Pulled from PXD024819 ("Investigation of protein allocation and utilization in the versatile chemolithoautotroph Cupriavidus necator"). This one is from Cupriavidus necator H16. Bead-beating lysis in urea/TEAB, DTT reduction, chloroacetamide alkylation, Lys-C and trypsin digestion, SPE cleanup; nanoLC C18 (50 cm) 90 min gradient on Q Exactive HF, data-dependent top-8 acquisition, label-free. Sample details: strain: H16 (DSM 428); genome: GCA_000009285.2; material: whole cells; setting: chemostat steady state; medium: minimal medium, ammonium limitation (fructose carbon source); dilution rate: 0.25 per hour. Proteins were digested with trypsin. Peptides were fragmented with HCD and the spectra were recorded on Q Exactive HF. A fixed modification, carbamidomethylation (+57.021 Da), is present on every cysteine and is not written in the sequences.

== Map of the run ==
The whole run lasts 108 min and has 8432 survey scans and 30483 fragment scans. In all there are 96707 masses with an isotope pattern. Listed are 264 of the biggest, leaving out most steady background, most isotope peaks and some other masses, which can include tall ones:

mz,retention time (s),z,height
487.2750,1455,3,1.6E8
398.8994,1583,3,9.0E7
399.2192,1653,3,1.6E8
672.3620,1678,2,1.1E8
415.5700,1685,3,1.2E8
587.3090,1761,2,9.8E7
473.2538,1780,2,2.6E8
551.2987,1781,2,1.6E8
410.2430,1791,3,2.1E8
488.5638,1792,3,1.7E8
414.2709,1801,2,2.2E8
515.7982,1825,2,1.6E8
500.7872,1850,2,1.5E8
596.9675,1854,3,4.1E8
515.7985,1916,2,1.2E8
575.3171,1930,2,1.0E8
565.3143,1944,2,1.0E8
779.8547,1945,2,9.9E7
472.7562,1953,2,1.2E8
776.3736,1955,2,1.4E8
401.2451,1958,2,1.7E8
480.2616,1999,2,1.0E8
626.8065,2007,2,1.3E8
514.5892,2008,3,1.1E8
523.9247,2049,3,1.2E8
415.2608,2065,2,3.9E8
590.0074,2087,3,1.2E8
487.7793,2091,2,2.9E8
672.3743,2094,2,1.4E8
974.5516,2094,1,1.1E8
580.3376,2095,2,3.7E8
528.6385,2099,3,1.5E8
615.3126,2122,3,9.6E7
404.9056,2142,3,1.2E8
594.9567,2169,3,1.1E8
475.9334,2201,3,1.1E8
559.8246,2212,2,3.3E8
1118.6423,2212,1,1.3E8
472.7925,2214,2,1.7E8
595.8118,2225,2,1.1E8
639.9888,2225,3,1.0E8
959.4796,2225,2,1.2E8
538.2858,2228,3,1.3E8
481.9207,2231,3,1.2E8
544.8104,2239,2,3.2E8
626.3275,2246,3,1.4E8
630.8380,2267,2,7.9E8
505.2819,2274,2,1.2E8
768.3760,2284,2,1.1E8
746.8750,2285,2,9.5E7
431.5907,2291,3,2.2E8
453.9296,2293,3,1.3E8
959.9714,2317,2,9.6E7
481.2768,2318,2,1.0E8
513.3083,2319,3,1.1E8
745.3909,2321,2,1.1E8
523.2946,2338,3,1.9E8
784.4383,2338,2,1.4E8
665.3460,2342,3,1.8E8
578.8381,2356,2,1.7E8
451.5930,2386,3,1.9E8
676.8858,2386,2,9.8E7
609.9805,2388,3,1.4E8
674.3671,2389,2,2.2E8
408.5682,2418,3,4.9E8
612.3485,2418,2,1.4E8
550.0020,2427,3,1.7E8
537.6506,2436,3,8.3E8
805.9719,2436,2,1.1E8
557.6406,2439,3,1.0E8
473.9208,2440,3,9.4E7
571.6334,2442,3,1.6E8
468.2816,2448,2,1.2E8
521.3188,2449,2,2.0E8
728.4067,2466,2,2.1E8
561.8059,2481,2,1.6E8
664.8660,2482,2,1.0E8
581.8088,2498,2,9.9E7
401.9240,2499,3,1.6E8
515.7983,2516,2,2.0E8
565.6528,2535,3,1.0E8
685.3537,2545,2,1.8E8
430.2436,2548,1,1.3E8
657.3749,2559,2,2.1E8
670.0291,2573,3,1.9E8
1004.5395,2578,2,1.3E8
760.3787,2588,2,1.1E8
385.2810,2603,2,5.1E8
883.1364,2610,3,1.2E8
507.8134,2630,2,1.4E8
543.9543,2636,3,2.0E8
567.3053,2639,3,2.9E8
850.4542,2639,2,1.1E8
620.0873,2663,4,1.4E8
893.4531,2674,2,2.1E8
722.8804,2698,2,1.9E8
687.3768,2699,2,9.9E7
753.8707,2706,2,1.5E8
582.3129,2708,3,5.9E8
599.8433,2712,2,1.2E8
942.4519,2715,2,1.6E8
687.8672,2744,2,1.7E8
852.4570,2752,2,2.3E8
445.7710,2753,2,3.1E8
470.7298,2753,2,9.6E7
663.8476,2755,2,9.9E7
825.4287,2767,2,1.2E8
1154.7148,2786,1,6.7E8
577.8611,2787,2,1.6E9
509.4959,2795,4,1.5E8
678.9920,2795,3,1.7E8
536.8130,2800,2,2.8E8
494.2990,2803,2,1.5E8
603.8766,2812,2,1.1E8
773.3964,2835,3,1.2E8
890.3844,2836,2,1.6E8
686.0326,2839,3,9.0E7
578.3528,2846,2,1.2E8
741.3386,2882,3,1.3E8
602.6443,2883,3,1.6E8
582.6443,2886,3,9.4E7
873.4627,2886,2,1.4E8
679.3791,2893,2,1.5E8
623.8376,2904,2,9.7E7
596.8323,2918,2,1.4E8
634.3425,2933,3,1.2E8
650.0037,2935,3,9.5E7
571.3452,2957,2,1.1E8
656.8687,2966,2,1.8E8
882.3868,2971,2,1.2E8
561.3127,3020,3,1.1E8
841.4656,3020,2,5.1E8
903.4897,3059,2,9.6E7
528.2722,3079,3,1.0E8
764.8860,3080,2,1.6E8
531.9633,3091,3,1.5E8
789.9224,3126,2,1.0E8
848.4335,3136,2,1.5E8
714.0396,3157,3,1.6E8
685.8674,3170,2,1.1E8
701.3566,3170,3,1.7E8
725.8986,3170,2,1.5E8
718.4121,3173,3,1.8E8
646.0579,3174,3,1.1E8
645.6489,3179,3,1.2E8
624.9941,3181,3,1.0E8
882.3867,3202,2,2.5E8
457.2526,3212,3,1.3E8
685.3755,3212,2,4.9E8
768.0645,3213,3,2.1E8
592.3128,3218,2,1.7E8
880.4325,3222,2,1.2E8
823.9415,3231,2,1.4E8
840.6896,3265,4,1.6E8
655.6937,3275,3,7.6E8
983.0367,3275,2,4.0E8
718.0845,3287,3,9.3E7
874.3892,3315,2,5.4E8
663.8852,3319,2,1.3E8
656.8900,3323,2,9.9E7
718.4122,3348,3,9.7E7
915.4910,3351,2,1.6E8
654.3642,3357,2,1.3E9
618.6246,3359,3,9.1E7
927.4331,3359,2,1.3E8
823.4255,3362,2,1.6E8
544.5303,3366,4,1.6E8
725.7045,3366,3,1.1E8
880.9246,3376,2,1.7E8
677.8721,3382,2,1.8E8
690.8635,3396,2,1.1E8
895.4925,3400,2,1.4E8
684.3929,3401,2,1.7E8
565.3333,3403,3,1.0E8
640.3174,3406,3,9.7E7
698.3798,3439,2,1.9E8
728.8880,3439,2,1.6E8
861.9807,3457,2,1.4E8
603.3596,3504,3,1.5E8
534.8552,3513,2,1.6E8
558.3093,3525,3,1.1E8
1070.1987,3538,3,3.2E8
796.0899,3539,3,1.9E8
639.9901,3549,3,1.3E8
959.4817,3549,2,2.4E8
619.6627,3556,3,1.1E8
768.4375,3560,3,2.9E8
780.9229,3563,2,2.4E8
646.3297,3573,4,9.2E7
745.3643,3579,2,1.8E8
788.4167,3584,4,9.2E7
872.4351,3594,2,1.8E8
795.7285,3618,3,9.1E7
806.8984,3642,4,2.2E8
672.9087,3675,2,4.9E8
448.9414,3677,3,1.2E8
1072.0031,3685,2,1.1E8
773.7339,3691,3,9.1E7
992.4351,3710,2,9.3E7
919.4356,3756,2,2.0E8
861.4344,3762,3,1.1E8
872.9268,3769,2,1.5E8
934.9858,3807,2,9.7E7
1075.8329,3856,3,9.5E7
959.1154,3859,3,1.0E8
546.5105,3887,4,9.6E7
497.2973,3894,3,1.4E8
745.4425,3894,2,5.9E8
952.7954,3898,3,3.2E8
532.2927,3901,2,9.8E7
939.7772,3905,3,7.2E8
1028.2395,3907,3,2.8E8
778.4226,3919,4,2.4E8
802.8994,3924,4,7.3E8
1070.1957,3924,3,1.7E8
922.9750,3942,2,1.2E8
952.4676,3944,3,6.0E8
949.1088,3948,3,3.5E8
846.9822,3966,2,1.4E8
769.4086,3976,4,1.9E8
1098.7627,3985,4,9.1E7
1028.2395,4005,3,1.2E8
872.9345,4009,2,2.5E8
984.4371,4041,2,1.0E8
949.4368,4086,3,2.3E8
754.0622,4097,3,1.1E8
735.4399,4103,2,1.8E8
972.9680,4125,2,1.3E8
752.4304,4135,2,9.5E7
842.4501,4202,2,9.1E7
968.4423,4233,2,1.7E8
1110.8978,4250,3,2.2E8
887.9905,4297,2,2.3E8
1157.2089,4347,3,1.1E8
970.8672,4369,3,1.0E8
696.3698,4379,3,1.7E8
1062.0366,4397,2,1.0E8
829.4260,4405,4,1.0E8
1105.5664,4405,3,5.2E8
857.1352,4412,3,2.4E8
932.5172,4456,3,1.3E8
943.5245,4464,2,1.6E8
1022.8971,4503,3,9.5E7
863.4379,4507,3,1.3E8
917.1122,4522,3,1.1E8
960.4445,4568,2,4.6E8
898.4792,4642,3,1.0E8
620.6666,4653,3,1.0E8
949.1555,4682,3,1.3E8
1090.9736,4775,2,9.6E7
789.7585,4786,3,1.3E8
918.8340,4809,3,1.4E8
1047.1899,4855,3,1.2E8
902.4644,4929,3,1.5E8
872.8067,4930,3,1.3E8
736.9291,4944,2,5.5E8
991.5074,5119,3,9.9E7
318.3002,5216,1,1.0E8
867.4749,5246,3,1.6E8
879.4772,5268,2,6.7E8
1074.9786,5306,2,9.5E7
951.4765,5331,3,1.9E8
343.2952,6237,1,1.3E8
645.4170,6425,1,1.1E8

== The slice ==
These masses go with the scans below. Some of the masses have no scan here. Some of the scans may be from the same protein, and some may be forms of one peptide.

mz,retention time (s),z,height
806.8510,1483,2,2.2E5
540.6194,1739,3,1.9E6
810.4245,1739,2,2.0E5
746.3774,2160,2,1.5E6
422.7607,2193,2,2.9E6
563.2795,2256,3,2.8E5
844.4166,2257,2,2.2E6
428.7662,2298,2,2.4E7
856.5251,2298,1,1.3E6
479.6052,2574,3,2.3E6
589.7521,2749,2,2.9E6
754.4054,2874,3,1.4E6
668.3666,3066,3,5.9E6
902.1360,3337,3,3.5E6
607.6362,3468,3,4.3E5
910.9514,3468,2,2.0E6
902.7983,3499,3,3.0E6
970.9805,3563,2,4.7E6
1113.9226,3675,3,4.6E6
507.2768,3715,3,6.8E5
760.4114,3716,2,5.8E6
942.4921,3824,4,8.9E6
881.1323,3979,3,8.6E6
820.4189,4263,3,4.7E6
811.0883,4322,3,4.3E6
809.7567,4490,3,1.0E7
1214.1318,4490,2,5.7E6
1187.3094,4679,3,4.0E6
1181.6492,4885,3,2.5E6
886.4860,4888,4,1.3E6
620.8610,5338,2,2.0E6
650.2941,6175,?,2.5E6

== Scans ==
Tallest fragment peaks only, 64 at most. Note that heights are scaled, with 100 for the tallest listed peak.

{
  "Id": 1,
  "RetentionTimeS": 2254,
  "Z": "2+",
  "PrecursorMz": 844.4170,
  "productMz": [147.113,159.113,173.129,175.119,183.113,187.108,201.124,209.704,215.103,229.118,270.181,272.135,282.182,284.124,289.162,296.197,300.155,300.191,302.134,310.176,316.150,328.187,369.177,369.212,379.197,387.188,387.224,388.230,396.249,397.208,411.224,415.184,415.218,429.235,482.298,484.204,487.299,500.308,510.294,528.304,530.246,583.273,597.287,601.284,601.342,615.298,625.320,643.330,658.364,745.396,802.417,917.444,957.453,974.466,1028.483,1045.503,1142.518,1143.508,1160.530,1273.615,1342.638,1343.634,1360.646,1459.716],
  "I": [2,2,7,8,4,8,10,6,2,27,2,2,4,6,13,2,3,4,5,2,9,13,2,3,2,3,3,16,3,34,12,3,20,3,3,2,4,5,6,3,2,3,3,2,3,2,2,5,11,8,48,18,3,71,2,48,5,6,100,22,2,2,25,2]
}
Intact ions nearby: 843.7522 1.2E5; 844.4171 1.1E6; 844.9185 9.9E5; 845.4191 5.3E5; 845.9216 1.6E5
Interpreted peaks: [(1160.530, "y12"), (974.466, "y10"), (1045.503, "y11"), (802.417, "y8"), (397.208, "b4-H2O"), (229.118, "b2"), (1360.646, "y14"), (1273.615, "y13"), (415.218, "b4"), (917.444, "y9"), (388.230, "y3"), (328.187, "b3"), (289.162, "y2"), (658.364, "y6"), (201.124, "a2"), (316.150, "internal SID"), (187.108, "internal VS"), (745.396, "y7"), (175.119, "y1"), (510.294, "b5-H2O"), (284.124, "internal DVS-H2O"), (1143.508, "y12-NH3"), (643.330, "b6"), (500.308, "a5"), (1142.518, "y12-H2O"), (302.134, "internal DVS"), (487.299, "y4"), (300.191, "a3"), (387.224, "a4"), (601.342, "y5"), (528.304, "b5"), (387.188, "internal SIDA"), (300.155, "internal IDA"), (1343.634, "y14-H2O M+1"), (1028.483, "y11-NH3"), (1342.638, "y14-H2O"), (215.103, "internal DV"), (1459.716, "y15"), (272.135, "y2-NH3"), (159.113, "internal VS-CO"), (310.176, "b3-H2O"), (625.320, "b6-H2O")]
Candidate: LDVSIDAGN[+0.9840]GSGNVVNR
Match confidence: 99%
Lower-ranked matches: none
Source protein: Thiamine pyrimidine synthase (H16_A0467, Q0KEF4)

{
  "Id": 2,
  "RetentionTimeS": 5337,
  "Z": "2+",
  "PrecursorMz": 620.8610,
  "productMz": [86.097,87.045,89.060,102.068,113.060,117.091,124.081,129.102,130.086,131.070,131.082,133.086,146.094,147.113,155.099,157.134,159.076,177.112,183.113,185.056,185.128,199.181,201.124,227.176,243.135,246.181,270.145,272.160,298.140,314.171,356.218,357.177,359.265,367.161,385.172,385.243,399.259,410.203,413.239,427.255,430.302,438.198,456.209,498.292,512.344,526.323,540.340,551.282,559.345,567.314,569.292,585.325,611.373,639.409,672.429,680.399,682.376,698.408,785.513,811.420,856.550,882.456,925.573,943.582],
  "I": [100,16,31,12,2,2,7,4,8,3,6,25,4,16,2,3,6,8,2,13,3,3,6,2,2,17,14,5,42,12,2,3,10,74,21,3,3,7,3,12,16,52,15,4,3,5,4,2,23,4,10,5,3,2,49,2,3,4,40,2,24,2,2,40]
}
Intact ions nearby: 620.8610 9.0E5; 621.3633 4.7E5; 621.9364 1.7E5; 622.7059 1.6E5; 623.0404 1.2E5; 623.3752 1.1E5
Interpreted peaks: no assignments
Candidate: not identified

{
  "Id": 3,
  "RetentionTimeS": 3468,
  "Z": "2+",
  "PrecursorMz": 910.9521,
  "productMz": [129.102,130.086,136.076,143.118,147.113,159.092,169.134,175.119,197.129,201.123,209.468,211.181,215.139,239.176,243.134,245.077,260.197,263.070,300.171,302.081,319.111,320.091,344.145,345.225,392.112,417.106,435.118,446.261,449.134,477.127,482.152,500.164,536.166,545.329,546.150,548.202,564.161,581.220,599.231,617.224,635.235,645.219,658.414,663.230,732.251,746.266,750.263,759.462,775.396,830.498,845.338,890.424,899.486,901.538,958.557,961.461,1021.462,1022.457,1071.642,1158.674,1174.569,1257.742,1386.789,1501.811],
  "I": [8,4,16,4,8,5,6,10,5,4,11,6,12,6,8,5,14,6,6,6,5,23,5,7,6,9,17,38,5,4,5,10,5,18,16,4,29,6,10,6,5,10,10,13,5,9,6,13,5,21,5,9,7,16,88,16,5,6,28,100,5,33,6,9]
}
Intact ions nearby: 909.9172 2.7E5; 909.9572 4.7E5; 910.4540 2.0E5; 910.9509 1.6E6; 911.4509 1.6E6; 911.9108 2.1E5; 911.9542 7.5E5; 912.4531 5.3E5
Interpreted peaks: [(1158.674, "y12"), (958.557, "y10"), (446.261, "y4"), (1257.742, "y13"), (564.161, "b5"), (1071.642, "y11"), (320.091, "b3"), (830.498, "y8"), (545.329, "y5"), (435.118, "b4"), (901.538, "y9"), (546.150, "b5-H2O"), (260.197, "y2"), (759.462, "y7"), (663.230, "b6"), (215.139, "internal TL"), (599.231, "b6-CH4SO"), (645.219, "b6-H2O"), (500.164, "b5-CH4SO"), (658.414, "y6"), (1501.811, "y15"), (417.106, "b4-H2O"), (243.134, "internal EL"), (147.113, "y1"), (129.102, "y1-H2O"), (1386.789, "y14"), (263.070, "internal M[+15.9949]D"), (750.263, "b7"), (302.081, "b3-H2O"), (392.112, "internal M[+15.9949]DE"), (344.145, "internal DEV"), (732.251, "b7-H2O"), (449.134, "internal GM[+15.9949]DE"), (197.129, "internal TL-H2O"), (245.077, "internal DE"), (536.166, "a5"), (635.235, "a6"), (845.338, "b8-H2O"), (130.086, "y1-NH3"), (201.123, "internal SL")]
Candidate: DGM[+15.9949]DEVSLGAATLVGELK
Match confidence: 99%
Lower-ranked matches: none
Source protein: Anthranilate phosphoribosyltransferase (trpD, Q0K6I1)

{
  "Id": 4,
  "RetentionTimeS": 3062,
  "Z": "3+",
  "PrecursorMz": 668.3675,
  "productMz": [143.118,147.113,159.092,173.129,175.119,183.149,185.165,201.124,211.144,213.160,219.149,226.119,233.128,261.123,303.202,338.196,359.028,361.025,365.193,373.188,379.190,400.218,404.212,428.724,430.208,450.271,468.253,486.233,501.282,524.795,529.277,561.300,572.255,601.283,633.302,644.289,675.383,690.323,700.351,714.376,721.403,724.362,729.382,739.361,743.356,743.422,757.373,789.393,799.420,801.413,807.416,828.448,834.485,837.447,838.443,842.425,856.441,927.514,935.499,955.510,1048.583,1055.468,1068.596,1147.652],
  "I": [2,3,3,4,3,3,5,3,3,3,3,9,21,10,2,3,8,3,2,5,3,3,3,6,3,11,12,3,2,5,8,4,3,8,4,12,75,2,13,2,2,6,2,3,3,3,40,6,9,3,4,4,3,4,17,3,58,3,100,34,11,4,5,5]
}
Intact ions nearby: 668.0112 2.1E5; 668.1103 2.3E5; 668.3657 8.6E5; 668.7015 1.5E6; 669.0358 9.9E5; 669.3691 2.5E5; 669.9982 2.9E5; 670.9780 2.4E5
Interpreted peaks: [(935.499, "y8"), (675.383, "y6"), (856.441, "b8"), (757.373, "b7"), (955.510, "b9"), (233.128, "internal PY-CO"), (838.443, "y7"), (468.253, "y8 2+"), (644.289, "b6"), (1048.583, "y9"), (450.271, "y4"), (261.123, "internal PY"), (226.119, "internal PQ"), (529.277, "internal PQFGV"), (428.724, "b8 2+"), (524.795, "y9 2+"), (1147.652, "y10"), (373.188, "internal PQF"), (185.165, "internal IV-CO"), (1068.596, "b10"), (828.448, "a8"), (633.302, "internal PYPQF"), (561.300, "y5-NH3"), (739.361, "b7-H2O"), (147.113, "y1"), (211.144, "internal LP"), (486.233, "internal PYPQ"), (379.190, "b7 2+"), (213.160, "internal IV"), (183.149, "internal LP-CO"), (430.208, "internal PQFG"), (338.196, "y6 2+"), (927.514, "a9"), (400.218, "b4"), (303.202, "y3"), (690.323, "internal PYPQFG"), (729.382, "a7")]
Candidate: GVKDEDIVVLPYPQFGVK
Match confidence: 99%
Lower-ranked matches: none
Source protein: Thiamine pyrimidine synthase (H16_A0467, Q0KEF4)

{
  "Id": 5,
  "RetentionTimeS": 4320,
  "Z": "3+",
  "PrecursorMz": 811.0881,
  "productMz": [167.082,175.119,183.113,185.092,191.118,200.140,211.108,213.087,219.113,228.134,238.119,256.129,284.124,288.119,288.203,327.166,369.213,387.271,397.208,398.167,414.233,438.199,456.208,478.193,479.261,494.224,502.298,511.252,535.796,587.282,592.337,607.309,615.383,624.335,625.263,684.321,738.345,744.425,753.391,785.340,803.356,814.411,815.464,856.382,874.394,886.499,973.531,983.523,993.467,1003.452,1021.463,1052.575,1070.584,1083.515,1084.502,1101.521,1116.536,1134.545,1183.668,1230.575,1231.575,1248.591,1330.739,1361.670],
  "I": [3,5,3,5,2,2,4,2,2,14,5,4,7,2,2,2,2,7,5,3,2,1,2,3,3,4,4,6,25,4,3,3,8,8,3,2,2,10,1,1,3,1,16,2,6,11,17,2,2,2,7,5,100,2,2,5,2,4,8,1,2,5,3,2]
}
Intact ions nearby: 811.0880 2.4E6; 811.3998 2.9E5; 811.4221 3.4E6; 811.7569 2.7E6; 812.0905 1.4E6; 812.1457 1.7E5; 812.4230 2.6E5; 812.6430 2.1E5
Interpreted peaks: [(1070.584, "y10"), (535.796, "y10 2+"), (973.531, "y9"), (815.464, "y7"), (228.134, "b2"), (886.499, "y8"), (744.425, "y6"), (1183.668, "y11"), (615.383, "y5"), (624.335, "b6"), (387.271, "y3"), (284.124, "internal PDA"), (511.252, "b5"), (397.208, "internal PDAL"), (1248.591, "b11"), (1052.575, "y10-H2O"), (1101.521, "b10"), (175.119, "y1"), (185.092, "internal PS"), (238.119, "internal PSA-H2O"), (502.298, "y4"), (256.129, "internal PSA"), (211.108, "b2-NH3"), (587.282, "internal PDALW[+3.9949]"), (494.224, "b5-NH3"), (1330.739, "y12"), (478.193, "internal W[+3.9949]TDA"), (592.337, "y11 2+"), (167.082, "internal PS-H2O"), (607.309, "b6-NH3"), (398.167, "internal NPDA"), (327.166, "internal PSAA"), (456.208, "internal PSAAE"), (200.140, "a2"), (219.113, "internal AF"), (369.213, "internal LPSA"), (288.203, "y2"), (213.087, "internal PD"), (1361.670, "b12"), (1083.515, "b10-H2O"), (191.118, "internal AF-CO"), (1084.502, "b10-NH3"), (288.119, "internal TDA"), (1230.575, "b11-H2O"), (814.411, "b7")]
Candidate: INPDALW[+3.9949]TDAFLPSAAELDVLR
Match confidence: 90%
Lower-ranked matches: none
Source protein: Thiamine pyrimidine synthase (H16_A0467, Q0KEF4)

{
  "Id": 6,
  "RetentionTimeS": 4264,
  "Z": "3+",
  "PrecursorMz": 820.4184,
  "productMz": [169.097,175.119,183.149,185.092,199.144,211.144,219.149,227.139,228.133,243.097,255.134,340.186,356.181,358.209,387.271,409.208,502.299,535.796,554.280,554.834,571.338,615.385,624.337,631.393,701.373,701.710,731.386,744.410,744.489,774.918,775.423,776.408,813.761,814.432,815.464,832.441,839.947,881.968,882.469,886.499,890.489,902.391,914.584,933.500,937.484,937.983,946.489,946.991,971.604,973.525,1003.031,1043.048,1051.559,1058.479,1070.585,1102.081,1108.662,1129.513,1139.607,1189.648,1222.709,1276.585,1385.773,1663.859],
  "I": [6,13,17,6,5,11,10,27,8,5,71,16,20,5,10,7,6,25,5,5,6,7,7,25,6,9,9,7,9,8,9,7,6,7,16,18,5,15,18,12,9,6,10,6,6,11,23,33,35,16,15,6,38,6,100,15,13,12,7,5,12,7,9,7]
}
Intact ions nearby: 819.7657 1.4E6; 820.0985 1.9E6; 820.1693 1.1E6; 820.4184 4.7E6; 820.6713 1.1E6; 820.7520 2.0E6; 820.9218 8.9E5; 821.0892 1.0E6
Against scan 5, this peptide measures about 27.99 Da heavier. Recurring here: scan 5's y3, y4, y5, y7, y8, y9, y10 and y10 2+. Shifted by that mass: scan 5's b10 to 1129.513, b11 to 1276.585.
Interpreted peaks: [(1070.585, "y10"), (535.796, "y10 2+"), (815.464, "y7"), (973.525, "y9"), (175.119, "y1"), (886.499, "y8"), (1129.513, "b10"), (387.271, "y3"), (228.133, "b2"), (615.385, "y5"), (1276.585, "b11"), (624.337, "b6"), (502.299, "y4"), (1058.479, "b9")]
Candidate: INPDALW[+31.9898]TDAFLPSAAELDVLR
Match confidence: 85%
Lower-ranked matches: none
Source protein: Thiamine pyrimidine synthase (H16_A0467, Q0KEF4)

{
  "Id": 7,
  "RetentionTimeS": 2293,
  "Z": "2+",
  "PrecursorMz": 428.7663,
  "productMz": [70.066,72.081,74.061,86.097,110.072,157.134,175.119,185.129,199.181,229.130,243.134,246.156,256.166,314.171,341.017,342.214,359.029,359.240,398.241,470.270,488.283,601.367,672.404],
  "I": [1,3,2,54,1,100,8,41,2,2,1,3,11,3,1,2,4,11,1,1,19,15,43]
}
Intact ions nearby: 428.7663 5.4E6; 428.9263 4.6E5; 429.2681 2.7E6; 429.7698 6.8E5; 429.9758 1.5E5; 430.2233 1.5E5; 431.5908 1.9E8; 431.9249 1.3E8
Interpreted peaks: [(157.134, "a2"), (86.097, "immonium L/I"), (672.404, "y6"), (185.129, "b2"), (488.283, "y4"), (601.367, "y5"), (256.166, "b3"), (359.240, "y3"), (175.119, "y1"), (314.171, "internal ALE"), (246.156, "y2"), (229.130, "y2-NH3"), (342.214, "y3-NH3"), (243.134, "internal LE"), (470.270, "y4-H2O")]
Candidate: AIALELAR
Match confidence: 90%
Lower-ranked matches: none

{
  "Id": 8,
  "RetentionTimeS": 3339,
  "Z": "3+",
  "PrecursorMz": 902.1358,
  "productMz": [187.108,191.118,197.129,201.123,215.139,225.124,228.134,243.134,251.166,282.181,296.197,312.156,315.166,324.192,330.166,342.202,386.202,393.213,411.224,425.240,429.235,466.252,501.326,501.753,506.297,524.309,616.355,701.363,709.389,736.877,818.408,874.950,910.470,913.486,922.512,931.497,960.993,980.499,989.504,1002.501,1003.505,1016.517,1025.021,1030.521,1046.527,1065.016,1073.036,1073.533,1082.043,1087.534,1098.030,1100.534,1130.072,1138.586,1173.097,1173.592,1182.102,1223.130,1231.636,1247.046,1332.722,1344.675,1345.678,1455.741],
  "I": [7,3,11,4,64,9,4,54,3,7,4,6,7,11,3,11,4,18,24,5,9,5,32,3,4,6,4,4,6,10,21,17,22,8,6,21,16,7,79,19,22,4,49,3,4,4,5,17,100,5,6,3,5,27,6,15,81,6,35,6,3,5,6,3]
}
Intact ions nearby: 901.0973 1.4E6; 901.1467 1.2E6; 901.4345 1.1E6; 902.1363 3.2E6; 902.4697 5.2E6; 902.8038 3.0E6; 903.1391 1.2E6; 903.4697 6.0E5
Interpreted peaks: [(1082.043, "y21 2+"), (1182.102, "y23 2+"), (989.504, "y19 2+"), (215.139, "a2"), (243.134, "b2"), (1025.021, "y20 2+"), (1231.636, "y24 2+"), (501.326, "y4"), (1138.586, "y22 2+"), (411.224, "b4-H2O"), (910.470, "y17 2+"), (931.497, "y8"), (818.408, "y15 2+"), (1073.533, "y21-NH3 2+"), (874.950, "y16 2+"), (960.993, "y18 2+"), (1173.592, "y23-NH3 2+"), (324.192, "b3-H2O"), (342.202, "b3"), (736.877, "y14 2+"), (429.235, "b4"), (225.124, "b2-H2O"), (913.486, "y8-H2O"), (980.499, "y19-H2O 2+"), (187.108, "internal VS"), (315.166, "internal SLN"), (1223.130, "y24-NH3 2+"), (524.309, "b5-H2O"), (1173.097, "y23-H2O 2+"), (709.389, "b7-H2O"), (1130.072, "y22-NH3 2+"), (466.252, "y8 2+"), (1073.036, "y21-H2O 2+"), (1016.517, "y20-NH3 2+"), (386.202, "internal SLNA"), (701.363, "y13 2+"), (201.123, "internal SL"), (228.134, "internal LN"), (616.355, "y5"), (1046.527, "y9"), (251.166, "y4 2+"), (1100.534, "y10-NH3")]
Candidate: EIVSLNAGTALYAANVADSVEDGIRR
Match confidence: 99%
Lower-ranked matches: none
Source protein: Anthranilate phosphoribosyltransferase (trpD, Q0K6I1)

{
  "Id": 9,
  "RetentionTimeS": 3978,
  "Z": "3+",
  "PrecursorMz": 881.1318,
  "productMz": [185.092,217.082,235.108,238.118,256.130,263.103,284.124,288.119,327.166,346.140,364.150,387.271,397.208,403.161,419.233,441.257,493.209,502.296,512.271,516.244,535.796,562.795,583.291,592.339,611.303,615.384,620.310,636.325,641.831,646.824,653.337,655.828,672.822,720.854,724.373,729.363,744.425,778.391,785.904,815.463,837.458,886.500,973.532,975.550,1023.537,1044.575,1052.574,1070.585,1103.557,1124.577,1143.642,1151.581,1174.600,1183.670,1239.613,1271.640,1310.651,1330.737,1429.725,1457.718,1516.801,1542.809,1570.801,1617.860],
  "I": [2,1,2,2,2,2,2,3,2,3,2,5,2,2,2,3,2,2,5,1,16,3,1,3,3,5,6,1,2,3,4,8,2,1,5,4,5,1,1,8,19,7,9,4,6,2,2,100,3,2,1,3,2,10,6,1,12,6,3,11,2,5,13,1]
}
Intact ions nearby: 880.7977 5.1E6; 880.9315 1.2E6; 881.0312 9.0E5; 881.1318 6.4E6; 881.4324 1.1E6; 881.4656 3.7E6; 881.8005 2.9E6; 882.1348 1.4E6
Interpreted peaks: [(1070.585, "y10"), (837.458, "b8"), (535.796, "y10 2+"), (1570.801, "b14"), (1310.651, "b12"), (1457.718, "b13"), (1183.670, "y11"), (973.532, "y9"), (655.828, "b12 2+"), (815.463, "y7"), (886.500, "y8"), (1023.537, "b9"), (620.310, "b11 2+"), (1330.737, "y12"), (1239.613, "b11"), (387.271, "y3"), (744.425, "y6"), (724.373, "b7"), (1542.809, "a14"), (512.271, "b9 2+"), (615.384, "y5"), (653.337, "b6"), (729.363, "b13 2+"), (288.119, "internal TDA"), (441.257, "b4"), (646.824, "b12-H2O 2+"), (611.303, "b11-H2O 2+"), (592.339, "y11 2+"), (562.795, "b10 2+"), (1429.725, "a13"), (403.161, "internal WTD"), (284.124, "internal PDA"), (1052.574, "y10-H2O"), (397.208, "internal PDAL"), (1124.577, "b10"), (327.166, "internal PSAA"), (185.092, "internal PS"), (256.130, "internal PSA"), (502.296, "y4"), (238.118, "internal PSA-H2O"), (419.233, "b8 2+"), (1516.801, "y14"), (785.904, "b14 2+"), (217.082, "internal TD"), (720.854, "b13-NH3 2+"), (583.291, "internal PDALW"), (516.244, "internal LWTD"), (1617.860, "y15")]
Candidate: GRINPDALWTDAFLPSAAELDVLR with an M+1 precursor
Match confidence: 99%
Lower-ranked matches: none
Source protein: Thiamine pyrimidine synthase (H16_A0467, Q0KEF4)

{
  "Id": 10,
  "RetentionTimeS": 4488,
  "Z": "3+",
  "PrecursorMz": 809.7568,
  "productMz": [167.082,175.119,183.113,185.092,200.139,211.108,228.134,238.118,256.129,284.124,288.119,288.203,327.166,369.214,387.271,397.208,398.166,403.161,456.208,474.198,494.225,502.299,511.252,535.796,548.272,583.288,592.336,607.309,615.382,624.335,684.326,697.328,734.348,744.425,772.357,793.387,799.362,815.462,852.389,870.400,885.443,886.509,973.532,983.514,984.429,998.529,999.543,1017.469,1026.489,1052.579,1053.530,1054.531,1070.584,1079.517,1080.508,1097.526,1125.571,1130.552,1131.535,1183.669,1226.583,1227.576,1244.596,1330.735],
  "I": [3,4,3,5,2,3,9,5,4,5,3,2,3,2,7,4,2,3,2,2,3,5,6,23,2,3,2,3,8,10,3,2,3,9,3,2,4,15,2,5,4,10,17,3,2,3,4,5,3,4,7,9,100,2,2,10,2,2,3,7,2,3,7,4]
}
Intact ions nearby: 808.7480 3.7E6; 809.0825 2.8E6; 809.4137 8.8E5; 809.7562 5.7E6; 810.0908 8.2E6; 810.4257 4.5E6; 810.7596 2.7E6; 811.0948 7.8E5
Against scan 5, this peptide measures about 3.99 Da lighter. The peaks in common include scan 5's y6, y7, y9, y10, y10 2+, y11, y11 2+ and y12. Shifted by that mass: scan 5's b10 to 1097.526, b11 to 1244.596.
Interpreted peaks: [(1070.584, "y10"), (535.796, "y10 2+"), (973.532, "y9"), (815.462, "y7"), (624.335, "b6"), (1097.526, "b10"), (228.134, "b2"), (744.425, "y6"), (615.382, "y5"), (387.271, "y3"), (1183.669, "y11"), (1244.596, "b11"), (511.252, "b5"), (238.118, "internal PSA-H2O"), (502.299, "y4"), (284.124, "internal PDA"), (185.092, "internal PS"), (1052.579, "y10-H2O"), (397.208, "internal PDAL"), (256.129, "internal PSA"), (1330.735, "y12"), (175.119, "y1"), (583.288, "internal PDALW"), (494.225, "b5-NH3"), (167.082, "internal PS-H2O"), (1026.489, "b9"), (403.161, "internal WTD"), (327.166, "internal PSAA"), (607.309, "b6-NH3"), (1227.576, "b11-NH3"), (288.119, "internal TDA"), (211.108, "b2-NH3"), (456.208, "internal PSAAE"), (1080.508, "b10-NH3"), (592.336, "y11 2+"), (1079.517, "b10-H2O"), (398.166, "internal NPDA"), (369.214, "internal LPSA"), (474.198, "internal WTDA"), (288.203, "y2"), (200.139, "a2"), (793.387, "b7-NH3"), (1226.583, "b11-H2O")]
Candidate: INPDALWTDAFLPSAAELDVLR
Match confidence: 99%
Lower-ranked matches: none
Source protein: Thiamine pyrimidine synthase (H16_A0467, Q0KEF4)
Probably mixed in: QRGDLSDLIWSVPEMVSYLSK [z=3] - b7 772.357, b8 885.443, b9 998.529, y9 1053.530

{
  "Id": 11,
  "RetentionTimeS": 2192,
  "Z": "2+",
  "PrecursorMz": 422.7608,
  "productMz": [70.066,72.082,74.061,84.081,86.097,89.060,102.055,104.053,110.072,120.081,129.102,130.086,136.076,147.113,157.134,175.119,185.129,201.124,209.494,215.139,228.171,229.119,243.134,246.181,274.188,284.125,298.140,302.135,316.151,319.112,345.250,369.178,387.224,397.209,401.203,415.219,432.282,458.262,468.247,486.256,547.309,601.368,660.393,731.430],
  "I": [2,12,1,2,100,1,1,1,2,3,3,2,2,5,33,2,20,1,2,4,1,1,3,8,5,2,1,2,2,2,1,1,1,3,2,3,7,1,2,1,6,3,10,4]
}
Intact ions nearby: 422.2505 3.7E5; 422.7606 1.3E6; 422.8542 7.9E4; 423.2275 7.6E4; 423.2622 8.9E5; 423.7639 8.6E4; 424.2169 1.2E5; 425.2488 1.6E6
Interpreted peaks: [(86.097, "immonium L/I"), (157.134, "a2"), (185.129, "b2"), (72.082, "immonium V"), (660.393, "y6"), (246.181, "y2"), (432.282, "y4"), (547.309, "y5"), (147.113, "y1"), (731.430, "y7"), (129.102, "y1-H2O"), (415.219, "internal LDSV"), (316.151, "internal LDS"), (302.135, "internal DSV"), (130.086, "y1-NH3"), (84.081, "immonium K-NH3"), (284.125, "internal DSV-H2O"), (401.203, "internal DSVV"), (345.250, "y3"), (229.119, "internal LD"), (298.140, "internal LDS-H2O"), (201.124, "internal LD-CO"), (228.171, "y2-H2O")]
Candidate: LALDSVVK
Match confidence: 99%
Lower-ranked matches: none
Source protein: Thiamine pyrimidine synthase (H16_A0467, Q0KEF4)

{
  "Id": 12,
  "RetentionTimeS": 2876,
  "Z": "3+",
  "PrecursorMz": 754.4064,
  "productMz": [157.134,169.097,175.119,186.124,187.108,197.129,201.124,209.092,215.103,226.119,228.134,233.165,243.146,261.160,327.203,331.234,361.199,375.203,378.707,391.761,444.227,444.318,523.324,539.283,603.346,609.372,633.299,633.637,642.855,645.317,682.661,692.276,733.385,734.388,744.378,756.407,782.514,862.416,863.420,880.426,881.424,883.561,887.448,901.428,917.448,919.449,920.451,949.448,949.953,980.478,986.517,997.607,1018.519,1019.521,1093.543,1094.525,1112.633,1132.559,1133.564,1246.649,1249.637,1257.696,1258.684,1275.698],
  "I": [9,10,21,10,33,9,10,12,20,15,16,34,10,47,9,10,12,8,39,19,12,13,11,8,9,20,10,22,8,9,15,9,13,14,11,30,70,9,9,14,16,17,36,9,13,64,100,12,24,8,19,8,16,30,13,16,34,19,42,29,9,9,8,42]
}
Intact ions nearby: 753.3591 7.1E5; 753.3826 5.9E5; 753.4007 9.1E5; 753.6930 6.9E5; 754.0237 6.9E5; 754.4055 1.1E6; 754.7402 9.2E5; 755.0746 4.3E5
Interpreted peaks: [(782.514, "y8"), (1275.698, "y12"), (378.707, "b7 2+"), (887.448, "b8"), (1112.633, "y11"), (756.407, "b7"), (609.372, "b6"), (986.517, "b9"), (391.761, "y8 2+"), (1132.559, "b10-NH3"), (883.561, "y9"), (226.119, "b2-NH3"), (444.318, "y4"), (444.227, "b8 2+"), (523.324, "internal PAAVLA"), (243.146, "b2"), (331.234, "y3"), (997.607, "y10")]
Candidate: NKPVAVM[+15.9949]MVYN[+0.9840]NTPAAVLALK
Match confidence: 90%
Lower-ranked matches: NKPVAVM[+15.9949]MVYNN[+0.9840]TPAAVLALK (5%)
Too few site-determining ions to place the modification firmly.
Source protein: Thiamine pyrimidine synthase (H16_A0467, Q0KEF4)

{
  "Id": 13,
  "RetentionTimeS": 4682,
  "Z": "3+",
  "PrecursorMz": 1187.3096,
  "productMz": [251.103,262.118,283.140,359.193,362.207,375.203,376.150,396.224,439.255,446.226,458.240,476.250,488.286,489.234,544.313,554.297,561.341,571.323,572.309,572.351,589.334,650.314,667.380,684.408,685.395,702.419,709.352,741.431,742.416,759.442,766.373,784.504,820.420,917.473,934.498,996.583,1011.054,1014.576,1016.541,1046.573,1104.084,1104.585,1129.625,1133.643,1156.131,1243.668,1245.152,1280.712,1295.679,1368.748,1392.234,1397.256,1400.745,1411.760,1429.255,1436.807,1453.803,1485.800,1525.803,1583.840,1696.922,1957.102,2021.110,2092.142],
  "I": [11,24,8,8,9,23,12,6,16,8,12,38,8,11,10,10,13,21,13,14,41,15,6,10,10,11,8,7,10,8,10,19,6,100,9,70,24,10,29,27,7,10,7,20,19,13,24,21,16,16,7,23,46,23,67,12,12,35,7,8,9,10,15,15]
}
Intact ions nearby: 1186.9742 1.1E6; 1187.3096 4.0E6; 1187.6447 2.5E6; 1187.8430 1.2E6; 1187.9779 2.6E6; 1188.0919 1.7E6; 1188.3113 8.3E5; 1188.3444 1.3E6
Interpreted peaks: [(996.583, "y9"), (1429.255, "y27 2+"), (1400.745, "y26 2+"), (589.334, "b5"), (476.250, "b4"), (1485.800, "y28 2+"), (1046.573, "y19 2+"), (262.118, "internal FN"), (1245.152, "y23 2+"), (1011.054, "y18 2+"), (375.203, "internal IFN"), (1397.256, "y27-CH4SO 2+"), (571.323, "b5-H2O"), (1280.712, "y11"), (1133.643, "y10"), (784.504, "y7"), (1368.748, "y26-CH4SO 2+"), (1295.679, "y24 2+"), (2021.110, "y18"), (2092.142, "y19"), (572.351, "y5"), (561.341, "a5"), (572.309, "b5-NH3"), (458.240, "b4-H2O"), (1453.803, "y28-CH4SO 2+"), (1436.807, "y13"), (702.419, "b6"), (684.408, "b6-H2O"), (1957.102, "y18-CH4SO"), (742.416, "b7-NH3"), (1104.585, "y20 2+ M+1"), (1014.576, "y19-CH4SO 2+"), (685.395, "b6-NH3"), (1696.922, "y15"), (362.207, "b3"), (1583.840, "y14"), (283.140, "internal NPA"), (759.442, "b7"), (488.286, "internal IFNI"), (741.431, "b7-H2O"), (1392.234, "y26-NH3 2+"), (1104.084, "y20 2+"), (396.224, "internal APNI")]
Candidate: TIFNILGPLTNPADAPNILM[+15.9949]GVFHPDLVGIQVR with an M+1 precursor
Match confidence: 99%
Lower-ranked matches: none
Source protein: Anthranilate phosphoribosyltransferase (trpD, Q0K6I1)

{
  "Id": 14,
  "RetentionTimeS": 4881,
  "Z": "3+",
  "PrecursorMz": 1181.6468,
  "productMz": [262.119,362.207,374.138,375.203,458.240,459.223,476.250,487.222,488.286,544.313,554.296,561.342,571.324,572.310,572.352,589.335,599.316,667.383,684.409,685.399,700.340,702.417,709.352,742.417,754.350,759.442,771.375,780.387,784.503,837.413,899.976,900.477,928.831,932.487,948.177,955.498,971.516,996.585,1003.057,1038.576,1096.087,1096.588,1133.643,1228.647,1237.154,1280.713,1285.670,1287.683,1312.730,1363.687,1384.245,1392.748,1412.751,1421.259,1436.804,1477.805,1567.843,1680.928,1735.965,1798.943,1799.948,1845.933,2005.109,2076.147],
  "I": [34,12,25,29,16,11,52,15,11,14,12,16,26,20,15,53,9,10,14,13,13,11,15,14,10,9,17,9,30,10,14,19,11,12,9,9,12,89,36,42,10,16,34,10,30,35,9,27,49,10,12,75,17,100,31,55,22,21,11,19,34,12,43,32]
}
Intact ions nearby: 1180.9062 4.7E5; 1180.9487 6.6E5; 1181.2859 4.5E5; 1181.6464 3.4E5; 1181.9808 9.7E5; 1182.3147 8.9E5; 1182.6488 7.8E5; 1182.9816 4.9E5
Interpreted peaks: [(1421.259, "y27 2+"), (996.585, "y9"), (1392.748, "y26 2+"), (1477.805, "y28 2+"), (589.335, "b5"), (476.250, "b4"), (2005.109, "y18"), (1038.576, "y19 2+"), (1003.057, "y18 2+"), (1280.713, "y11"), (262.119, "internal FN"), (1133.643, "y10"), (2076.147, "y19"), (1436.804, "y13"), (1237.154, "y23 2+"), (784.503, "y7"), (375.203, "internal IFN"), (1287.683, "y24 2+"), (571.324, "b5-H2O"), (1567.843, "y14"), (1680.928, "y15"), (572.310, "b5-NH3"), (1412.751, "y27-NH3 2+"), (458.240, "b4-H2O"), (561.342, "a5"), (1096.588, "y20 2+ M+1"), (572.352, "y5"), (742.417, "b7-NH3"), (684.409, "b6-H2O"), (685.399, "b6-NH3"), (1384.245, "y26-NH3 2+"), (362.207, "b3"), (702.417, "b6"), (488.286, "internal IFNI"), (459.223, "b4-NH3"), (1096.087, "y20 2+"), (1228.647, "y23-NH3 2+"), (759.442, "b7")]
Candidate: TIFNILGPLTNPADAPNILMGVFHPDLVGIQVR
Match confidence: 99%
Lower-ranked matches: none
Source protein: Anthranilate phosphoribosyltransferase (trpD, Q0K6I1)

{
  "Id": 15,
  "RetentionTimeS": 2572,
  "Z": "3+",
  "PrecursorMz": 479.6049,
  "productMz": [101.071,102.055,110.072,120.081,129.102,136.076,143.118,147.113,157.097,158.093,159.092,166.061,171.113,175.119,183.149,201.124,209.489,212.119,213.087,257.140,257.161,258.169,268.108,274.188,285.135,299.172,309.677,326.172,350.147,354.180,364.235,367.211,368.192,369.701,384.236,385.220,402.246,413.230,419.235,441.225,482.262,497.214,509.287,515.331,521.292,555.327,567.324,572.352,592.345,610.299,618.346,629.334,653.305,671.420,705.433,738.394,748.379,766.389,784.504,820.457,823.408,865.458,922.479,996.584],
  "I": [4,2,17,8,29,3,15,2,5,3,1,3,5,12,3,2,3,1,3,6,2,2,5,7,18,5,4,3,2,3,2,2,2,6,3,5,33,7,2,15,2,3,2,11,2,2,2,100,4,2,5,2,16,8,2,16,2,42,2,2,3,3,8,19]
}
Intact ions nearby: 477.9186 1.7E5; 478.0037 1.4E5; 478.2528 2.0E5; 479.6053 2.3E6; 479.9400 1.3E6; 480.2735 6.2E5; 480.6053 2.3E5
Relative to scan 14, the neutral mass is about 2106.13 Da lighter. Shared peaks include scan 14's y5, y7 and y9.
Interpreted peaks: [(572.352, "y5"), (766.389, "b7"), (402.246, "y3"), (129.102, "a2"), (996.584, "y9"), (285.135, "internal FH"), (110.072, "immonium H"), (653.305, "b6"), (738.394, "a7"), (143.118, "internal GI-CO"), (441.225, "b4"), (175.119, "y1"), (515.331, "y4"), (922.479, "b9"), (120.081, "immonium F"), (671.420, "y6"), (274.188, "y2"), (413.230, "a4"), (257.140, "internal FH-CO"), (299.172, "internal GIQ"), (157.097, "b2"), (171.113, "internal GI"), (385.220, "y3-NH3"), (101.071, "immonium Q"), (865.458, "b8"), (497.214, "internal FHPD"), (158.093, "y1-NH3"), (213.087, "internal PD"), (326.172, "internal PDL"), (384.236, "y3-H2O"), (257.161, "y2-NH3"), (784.504, "y7"), (555.327, "y5-NH3"), (258.169, "y4 2+"), (748.379, "b7-H2O"), (482.262, "internal PDLVG"), (350.147, "internal HPD"), (567.324, "y10 2+")]
Candidate: GVFHPDLVGIQVR
Match confidence: 99%
Lower-ranked matches: none
Source protein: Anthranilate phosphoribosyltransferase (trpD, Q0K6I1)

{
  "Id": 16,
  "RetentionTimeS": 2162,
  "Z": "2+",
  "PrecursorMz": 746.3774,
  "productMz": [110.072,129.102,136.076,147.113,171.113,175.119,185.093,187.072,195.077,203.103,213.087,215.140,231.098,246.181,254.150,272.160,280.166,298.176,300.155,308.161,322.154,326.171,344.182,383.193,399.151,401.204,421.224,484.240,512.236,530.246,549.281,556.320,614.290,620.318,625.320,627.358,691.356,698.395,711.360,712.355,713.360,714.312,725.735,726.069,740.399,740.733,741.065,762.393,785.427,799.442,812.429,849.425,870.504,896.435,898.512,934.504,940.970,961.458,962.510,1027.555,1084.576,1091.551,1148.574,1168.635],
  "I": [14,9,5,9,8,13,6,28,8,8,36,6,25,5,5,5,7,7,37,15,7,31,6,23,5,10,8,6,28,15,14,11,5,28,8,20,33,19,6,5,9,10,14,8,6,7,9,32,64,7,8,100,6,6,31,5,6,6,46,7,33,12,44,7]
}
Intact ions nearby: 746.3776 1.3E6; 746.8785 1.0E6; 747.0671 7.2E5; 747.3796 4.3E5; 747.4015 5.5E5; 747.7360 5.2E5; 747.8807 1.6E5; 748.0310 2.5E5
Interpreted peaks: [(849.425, "y8"), (785.427, "y8-CH4SO"), (962.510, "y9"), (1148.574, "y11"), (300.155, "internal IGE"), (213.087, "b2-H2O"), (1084.576, "y11-CH4SO"), (691.356, "y6"), (762.393, "y7"), (898.512, "y9-CH4SO"), (326.171, "b3-H2O"), (512.236, "b5-H2O"), (187.072, "internal GE"), (620.318, "y5"), (231.098, "b2"), (383.193, "b4-H2O"), (627.358, "y6-CH4SO"), (698.395, "y7-CH4SO"), (530.246, "b5"), (549.281, "y4"), (175.119, "y1"), (1091.551, "y10"), (556.320, "y5-CH4SO"), (401.204, "b4"), (171.113, "internal IG"), (203.103, "a2"), (421.224, "y3"), (625.320, "b6-H2O"), (1027.555, "y10-CH4SO"), (322.154, "y2"), (215.140, "internal TI"), (344.182, "b3"), (272.160, "internal TIG"), (712.355, "b7-H2O"), (254.150, "internal TIG-H2O")]
Candidate: ETIGEISAAAQVM[+15.9949]R
Match confidence: 99%
Lower-ranked matches: none
Source protein: Anthranilate phosphoribosyltransferase (trpD, Q0K6I1)
Probably mixed in: RDQVDVVVGTVHSGVQM[+15.9949]GIVK [z=3] - y1 147.113, y2 246.181, b5 614.290, b6 713.360, b7 812.429, y9 934.504, b11 1168.635

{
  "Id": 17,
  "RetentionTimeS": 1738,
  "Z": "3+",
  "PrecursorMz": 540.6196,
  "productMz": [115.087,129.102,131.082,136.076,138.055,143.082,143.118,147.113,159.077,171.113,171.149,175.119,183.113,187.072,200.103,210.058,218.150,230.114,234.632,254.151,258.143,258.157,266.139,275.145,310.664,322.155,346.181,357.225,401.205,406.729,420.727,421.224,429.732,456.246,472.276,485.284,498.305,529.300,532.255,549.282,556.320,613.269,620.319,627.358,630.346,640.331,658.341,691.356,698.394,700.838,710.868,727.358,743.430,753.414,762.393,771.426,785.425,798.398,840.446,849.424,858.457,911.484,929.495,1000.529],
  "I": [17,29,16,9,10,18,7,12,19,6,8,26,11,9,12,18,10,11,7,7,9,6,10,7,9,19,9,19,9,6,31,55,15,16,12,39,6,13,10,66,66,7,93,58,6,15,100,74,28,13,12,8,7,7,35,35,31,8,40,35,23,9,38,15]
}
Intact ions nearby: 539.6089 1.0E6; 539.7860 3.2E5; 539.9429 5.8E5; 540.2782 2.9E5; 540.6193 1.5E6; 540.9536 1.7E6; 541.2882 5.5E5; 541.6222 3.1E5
Against scan 16, the neutral mass is about 128.10 Da heavier. Shared peaks include scan 16's y1, y2, y3, y4, y5, y6, y7 and y8. Moved by the same mass: that scan's b3 to 472.276 (b4 here), b4 to 529.300 (b5 here), b5 to 658.341 (b6 here).
Interpreted peaks: [(658.341, "b6"), (620.319, "y5"), (691.356, "y6"), (556.320, "y5-CH4SO"), (549.282, "y4"), (627.358, "y6-CH4SO"), (421.224, "y3"), (840.446, "b8-H2O"), (485.284, "y4-CH4SO"), (929.495, "b9"), (849.424, "y8"), (771.426, "b7"), (762.393, "y7"), (420.727, "b8-H2O 2+"), (785.425, "y8-CH4SO"), (698.394, "y7-CH4SO"), (175.119, "y1"), (858.457, "b8"), (357.225, "y3-CH4SO"), (322.155, "y2"), (159.077, "internal SA"), (143.082, "internal AA"), (115.087, "internal AA-CO"), (131.082, "internal SA-CO"), (456.246, "b9-H2O 2+"), (429.732, "b8 2+"), (640.331, "b6-H2O"), (1000.529, "b10"), (529.300, "b5"), (472.276, "b4"), (200.103, "internal AQ"), (230.114, "internal SAA"), (532.255, "y4-NH3"), (310.664, "y5 2+"), (187.072, "internal GE"), (401.205, "internal ETIG"), (258.143, "b2"), (346.181, "y6 2+"), (911.484, "b9-H2O"), (275.145, "y4 2+"), (743.430, "a7"), (143.118, "internal IG-CO"), (753.414, "b7-H2O"), (258.157, "y2-CH4SO"), (630.346, "a6"), (171.113, "internal IG")]
Candidate: KETIGEISAAAQVM[+15.9949]R
Match confidence: 99%
Lower-ranked matches: none
Source protein: Anthranilate phosphoribosyltransferase (trpD, Q0K6I1)

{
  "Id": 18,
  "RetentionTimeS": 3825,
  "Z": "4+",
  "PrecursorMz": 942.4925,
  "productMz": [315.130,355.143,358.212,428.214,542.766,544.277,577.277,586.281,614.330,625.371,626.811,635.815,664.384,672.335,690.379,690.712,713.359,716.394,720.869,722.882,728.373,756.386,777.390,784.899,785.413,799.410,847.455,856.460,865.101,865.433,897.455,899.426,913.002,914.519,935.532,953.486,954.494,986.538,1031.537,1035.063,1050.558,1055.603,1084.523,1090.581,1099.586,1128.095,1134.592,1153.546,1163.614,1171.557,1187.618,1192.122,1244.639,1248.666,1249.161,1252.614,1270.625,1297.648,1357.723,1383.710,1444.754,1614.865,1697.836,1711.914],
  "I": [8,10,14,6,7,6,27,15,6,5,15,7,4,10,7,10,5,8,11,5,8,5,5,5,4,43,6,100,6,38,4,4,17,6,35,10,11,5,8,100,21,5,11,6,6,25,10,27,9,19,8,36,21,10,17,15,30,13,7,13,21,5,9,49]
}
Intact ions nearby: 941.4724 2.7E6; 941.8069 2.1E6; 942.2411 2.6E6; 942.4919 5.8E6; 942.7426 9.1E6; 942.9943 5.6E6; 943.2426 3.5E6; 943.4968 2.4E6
Interpreted peaks: no assignments
Candidate: unidentified

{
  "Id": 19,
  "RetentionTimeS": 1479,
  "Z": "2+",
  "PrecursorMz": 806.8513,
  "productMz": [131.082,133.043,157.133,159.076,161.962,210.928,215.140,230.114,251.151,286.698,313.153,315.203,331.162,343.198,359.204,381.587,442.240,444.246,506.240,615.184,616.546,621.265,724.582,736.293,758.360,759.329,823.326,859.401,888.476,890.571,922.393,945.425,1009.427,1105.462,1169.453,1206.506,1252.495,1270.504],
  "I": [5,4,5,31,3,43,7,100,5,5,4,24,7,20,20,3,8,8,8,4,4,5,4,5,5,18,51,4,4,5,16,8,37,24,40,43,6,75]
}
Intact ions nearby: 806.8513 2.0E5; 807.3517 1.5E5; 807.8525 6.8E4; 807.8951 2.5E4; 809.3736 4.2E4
Interpreted peaks: [(230.114, "b3"), (1270.504, "y11"), (823.326, "y7"), (1206.506, "y11-CH4SO"), (1169.453, "y10"), (1009.427, "y9"), (159.076, "b2"), (1105.462, "y10-CH4SO"), (315.203, "a4"), (343.198, "b4"), (359.204, "y3"), (759.329, "y7-CH4SO"), (922.393, "y8"), (442.240, "y4-CH4SO"), (506.240, "y4"), (444.246, "b5"), (945.425, "y9-CH4SO"), (215.140, "internal IT"), (1252.495, "y11-H2O"), (621.265, "y5"), (131.082, "a2"), (736.293, "y6"), (859.401, "b9-H2O"), (133.043, "immonium C(cam)")]
Candidate: SAAITCSVSDDM[+15.9949]PSR
Match confidence: 99%
Lower-ranked matches: none
Source protein: Conserved hypothetical membrane spanning protein (H16_A2890, Q0K7Q5)

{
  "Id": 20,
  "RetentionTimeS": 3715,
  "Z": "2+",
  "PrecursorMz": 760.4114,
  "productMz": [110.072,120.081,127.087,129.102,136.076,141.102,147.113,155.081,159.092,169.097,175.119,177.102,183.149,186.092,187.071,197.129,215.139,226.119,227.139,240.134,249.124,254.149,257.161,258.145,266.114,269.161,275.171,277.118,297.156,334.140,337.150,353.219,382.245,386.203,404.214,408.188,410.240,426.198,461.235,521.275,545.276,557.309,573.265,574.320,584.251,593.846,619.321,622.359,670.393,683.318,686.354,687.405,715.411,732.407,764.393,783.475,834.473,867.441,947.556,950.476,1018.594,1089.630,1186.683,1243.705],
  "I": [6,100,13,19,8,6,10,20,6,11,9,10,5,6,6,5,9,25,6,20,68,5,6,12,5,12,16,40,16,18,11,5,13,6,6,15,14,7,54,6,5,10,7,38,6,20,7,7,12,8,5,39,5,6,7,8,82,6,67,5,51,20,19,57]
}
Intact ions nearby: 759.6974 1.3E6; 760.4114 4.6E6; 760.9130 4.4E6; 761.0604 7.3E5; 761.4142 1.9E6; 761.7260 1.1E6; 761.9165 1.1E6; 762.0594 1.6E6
Interpreted peaks: [(120.081, "immonium F"), (834.473, "y7"), (249.124, "a2"), (947.556, "y8"), (1243.705, "y12"), (461.235, "y4"), (1018.594, "y9"), (277.118, "b2"), (687.405, "y6"), (574.320, "y5"), (226.119, "internal GPA"), (593.846, "y11 2+"), (1089.630, "y10"), (155.081, "internal GP"), (240.134, "internal PAA"), (1186.683, "y11"), (129.102, "y1-H2O"), (334.140, "b3"), (275.171, "y2"), (297.156, "internal GPAA"), (127.087, "internal GP-CO"), (258.145, "y2-NH3"), (169.097, "internal PA"), (147.113, "y1"), (622.359, "y12 2+"), (573.265, "b6"), (404.214, "y3"), (257.161, "y2-H2O"), (141.102, "internal PA-CO"), (386.203, "y3-H2O"), (187.071, "internal EG"), (353.219, "internal PAAL"), (686.354, "b7")]
Candidate: FEGPAALFLLGEQK
Match confidence: 99%
Lower-ranked matches: none
Source protein: Thiamine pyrimidine synthase (H16_A0467, Q0KEF4)

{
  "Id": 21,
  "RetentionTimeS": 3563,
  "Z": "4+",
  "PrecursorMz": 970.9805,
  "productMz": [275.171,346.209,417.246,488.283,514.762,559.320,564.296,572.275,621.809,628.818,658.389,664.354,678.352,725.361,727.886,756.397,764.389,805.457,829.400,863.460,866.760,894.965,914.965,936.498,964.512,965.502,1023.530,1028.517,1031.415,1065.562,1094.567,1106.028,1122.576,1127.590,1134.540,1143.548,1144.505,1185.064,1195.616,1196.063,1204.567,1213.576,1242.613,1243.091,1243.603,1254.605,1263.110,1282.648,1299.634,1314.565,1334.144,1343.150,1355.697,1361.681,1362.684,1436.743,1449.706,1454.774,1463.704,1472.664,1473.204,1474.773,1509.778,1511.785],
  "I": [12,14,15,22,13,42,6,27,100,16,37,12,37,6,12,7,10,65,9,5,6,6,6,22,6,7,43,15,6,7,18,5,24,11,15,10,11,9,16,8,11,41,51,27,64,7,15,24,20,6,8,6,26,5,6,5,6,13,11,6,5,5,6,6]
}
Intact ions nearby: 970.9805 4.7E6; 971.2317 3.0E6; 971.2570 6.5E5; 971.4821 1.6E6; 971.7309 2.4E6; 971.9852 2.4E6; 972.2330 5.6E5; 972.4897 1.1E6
Interpreted peaks: [(621.809, "b11 2+"), (805.457, "y9"), (1243.603, "b24 2+ M+1"), (1242.613, "b11"), (1023.530, "y11"), (559.320, "y7"), (1213.576, "y26 2+"), (658.389, "y8"), (678.352, "b12 2+"), (1243.091, "b24 2+"), (1355.697, "b12"), (1282.648, "y14"), (488.283, "y6"), (936.498, "y10"), (1299.634, "b25 2+"), (1094.567, "y12"), (1195.616, "y13"), (1028.517, "b9"), (1263.110, "y27 2+"), (417.246, "y5"), (1134.540, "y24 2+"), (346.209, "y4"), (514.762, "b9 2+"), (1454.774, "b13"), (727.886, "b13 2+"), (275.171, "y3"), (1127.590, "b10"), (1204.567, "y26-H2O 2+"), (1463.704, "b29-H2O 2+"), (1185.064, "y25 2+"), (1334.144, "b26-H2O 2+"), (1254.605, "y27-NH3 2+"), (756.397, "b14 2+"), (1343.150, "b26 2+"), (1511.785, "b14"), (866.760, "b25 3+"), (564.296, "b10 2+"), (1509.778, "y16"), (1436.743, "b13-H2O"), (1106.028, "y23 2+")]
Candidate: VPVADRENFVDIVGTGGDGSHTFNISTASMFVAAAAGAK with an M+1 precursor
Match confidence: 99%
Lower-ranked matches: none
Source protein: Anthranilate phosphoribosyltransferase (trpD, Q0K6I1)

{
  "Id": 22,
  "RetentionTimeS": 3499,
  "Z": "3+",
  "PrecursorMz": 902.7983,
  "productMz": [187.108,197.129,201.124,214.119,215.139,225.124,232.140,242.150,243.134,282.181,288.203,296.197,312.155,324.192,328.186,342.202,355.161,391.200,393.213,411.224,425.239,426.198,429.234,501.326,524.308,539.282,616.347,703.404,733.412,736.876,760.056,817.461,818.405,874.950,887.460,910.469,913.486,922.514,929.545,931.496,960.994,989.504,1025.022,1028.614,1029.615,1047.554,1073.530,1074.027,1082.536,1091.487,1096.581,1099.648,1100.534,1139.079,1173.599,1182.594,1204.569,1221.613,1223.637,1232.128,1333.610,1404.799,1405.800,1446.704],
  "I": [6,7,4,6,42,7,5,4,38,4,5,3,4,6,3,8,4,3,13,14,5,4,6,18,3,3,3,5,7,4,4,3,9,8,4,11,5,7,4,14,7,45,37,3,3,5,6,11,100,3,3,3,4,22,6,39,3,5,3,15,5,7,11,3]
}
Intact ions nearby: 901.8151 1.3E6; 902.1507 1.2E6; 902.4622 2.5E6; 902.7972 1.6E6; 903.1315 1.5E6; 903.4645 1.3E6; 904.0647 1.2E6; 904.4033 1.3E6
Interpreted peaks: [(1082.536, "y21 2+"), (989.504, "y19 2+"), (215.139, "a2"), (1182.594, "y23 2+"), (243.134, "b2"), (1025.022, "y20 2+"), (1139.079, "y22 2+"), (501.326, "y4"), (1232.128, "y24 2+"), (411.224, "b4-H2O"), (931.496, "y8"), (910.469, "y17 2+"), (1074.027, "y21-NH3 2+"), (818.405, "y15 2+"), (342.202, "b3"), (874.950, "y16 2+"), (225.124, "b2-H2O"), (960.994, "y18 2+"), (1073.530, "y21-H2O 2+"), (187.108, "internal VS"), (324.192, "b3-H2O"), (429.234, "b4"), (214.119, "internal NV"), (913.486, "y8-H2O"), (1100.534, "y10-NH3"), (201.124, "internal SL"), (736.876, "y14 2+"), (524.308, "b5-H2O"), (616.347, "y5")]
Candidate: EIVSLN[+0.9840]AGTALYAANVADSVEDGIRR with an M+1 precursor
Match confidence: 90%
Lower-ranked matches: none
Source protein: Anthranilate phosphoribosyltransferase (trpD, Q0K6I1)

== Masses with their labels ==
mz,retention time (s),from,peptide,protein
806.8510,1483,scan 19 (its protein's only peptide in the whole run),SAAITCSVSDDM[+15.9949]PSR,Conserved hypothetical membrane spanning protein (Q0K7Q5) (rests on one peptide)
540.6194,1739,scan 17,KETIGEISAAAQVM[+15.9949]R,trpD
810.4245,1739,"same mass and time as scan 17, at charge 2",KETIGEISAAAQVM[+15.9949]R,trpD
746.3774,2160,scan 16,ETIGEISAAAQVM[+15.9949]R,trpD
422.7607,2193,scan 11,LALDSVVK,Thiamine pyrimidine synthase (Q0KEF4)
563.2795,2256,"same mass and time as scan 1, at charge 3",LDVSIDAGN[+0.9840]GSGNVVNR,Thiamine pyrimidine synthase (Q0KEF4)
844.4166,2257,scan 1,LDVSIDAGN[+0.9840]GSGNVVNR,Thiamine pyrimidine synthase (Q0KEF4)
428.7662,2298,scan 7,AIALELAR,-
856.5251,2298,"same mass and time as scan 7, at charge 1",AIALELAR,-
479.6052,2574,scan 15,GVFHPDLVGIQVR,trpD
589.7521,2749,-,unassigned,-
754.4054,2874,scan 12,NKPVAVM[+15.9949]MVYN[+0.9840]NTPAAVLALK (site uncertain),Thiamine pyrimidine synthase (Q0KEF4)
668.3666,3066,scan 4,GVKDEDIVVLPYPQFGVK,Thiamine pyrimidine synthase (Q0KEF4)
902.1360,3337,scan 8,EIVSLNAGTALYAANVADSVEDGIRR,trpD
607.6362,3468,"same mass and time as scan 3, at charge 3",DGM[+15.9949]DEVSLGAATLVGELK,trpD
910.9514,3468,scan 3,DGM[+15.9949]DEVSLGAATLVGELK,trpD
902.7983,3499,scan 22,EIVSLN[+0.9840]AGTALYAANVADSVEDGIRR with an M+1 precursor,trpD
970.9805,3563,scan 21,VPVADRENFVDIVGTGGDGSHTFNISTASMFVAAAAGAK with an M+1 precursor,trpD
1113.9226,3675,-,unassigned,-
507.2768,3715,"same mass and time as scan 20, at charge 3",FEGPAALFLLGEQK,Thiamine pyrimidine synthase (Q0KEF4)
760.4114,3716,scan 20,FEGPAALFLLGEQK,Thiamine pyrimidine synthase (Q0KEF4)
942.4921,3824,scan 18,unassigned,-
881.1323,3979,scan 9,GRINPDALWTDAFLPSAAELDVLR with an M+1 precursor,Thiamine pyrimidine synthase (Q0KEF4)
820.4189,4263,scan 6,INPDALW[+31.9898]TDAFLPSAAELDVLR,Thiamine pyrimidine synthase (Q0KEF4)
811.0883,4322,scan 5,INPDALW[+3.9949]TDAFLPSAAELDVLR,Thiamine pyrimidine synthase (Q0KEF4)
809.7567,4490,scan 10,INPDALWTDAFLPSAAELDVLR,Thiamine pyrimidine synthase (Q0KEF4)
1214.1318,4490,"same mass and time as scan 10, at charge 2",INPDALWTDAFLPSAAELDVLR,Thiamine pyrimidine synthase (Q0KEF4)
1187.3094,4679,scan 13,TIFNILGPLTNPADAPNILM[+15.9949]GVFHPDLVGIQVR with an M+1 precursor,trpD
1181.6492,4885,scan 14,TIFNILGPLTNPADAPNILMGVFHPDLVGIQVR,trpD
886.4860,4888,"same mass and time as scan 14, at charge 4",TIFNILGPLTNPADAPNILMGVFHPDLVGIQVR,trpD
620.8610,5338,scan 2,unassigned,-
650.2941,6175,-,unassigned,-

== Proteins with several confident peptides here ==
- Scans 1, 4, 5, 6, 9, 10, 11, 12 and 20: 7 peptides of Thiamine pyrimidine synthase (H16_A0467, Q0KEF4). These scans cover residues 75-88, 96-112, 140-160, 238-255, 318-325 and 357-380 of its 380 residues.
- Scans 3, 8, 13, 14, 15, 16, 17, 21 and 22: 7 peptides of Anthranilate phosphoribosyltransferase (trpD, Q0K6I1). These scans cover residues 50-64, 70-108, 176-208, 225-242 and 291-316 of its 341 residues.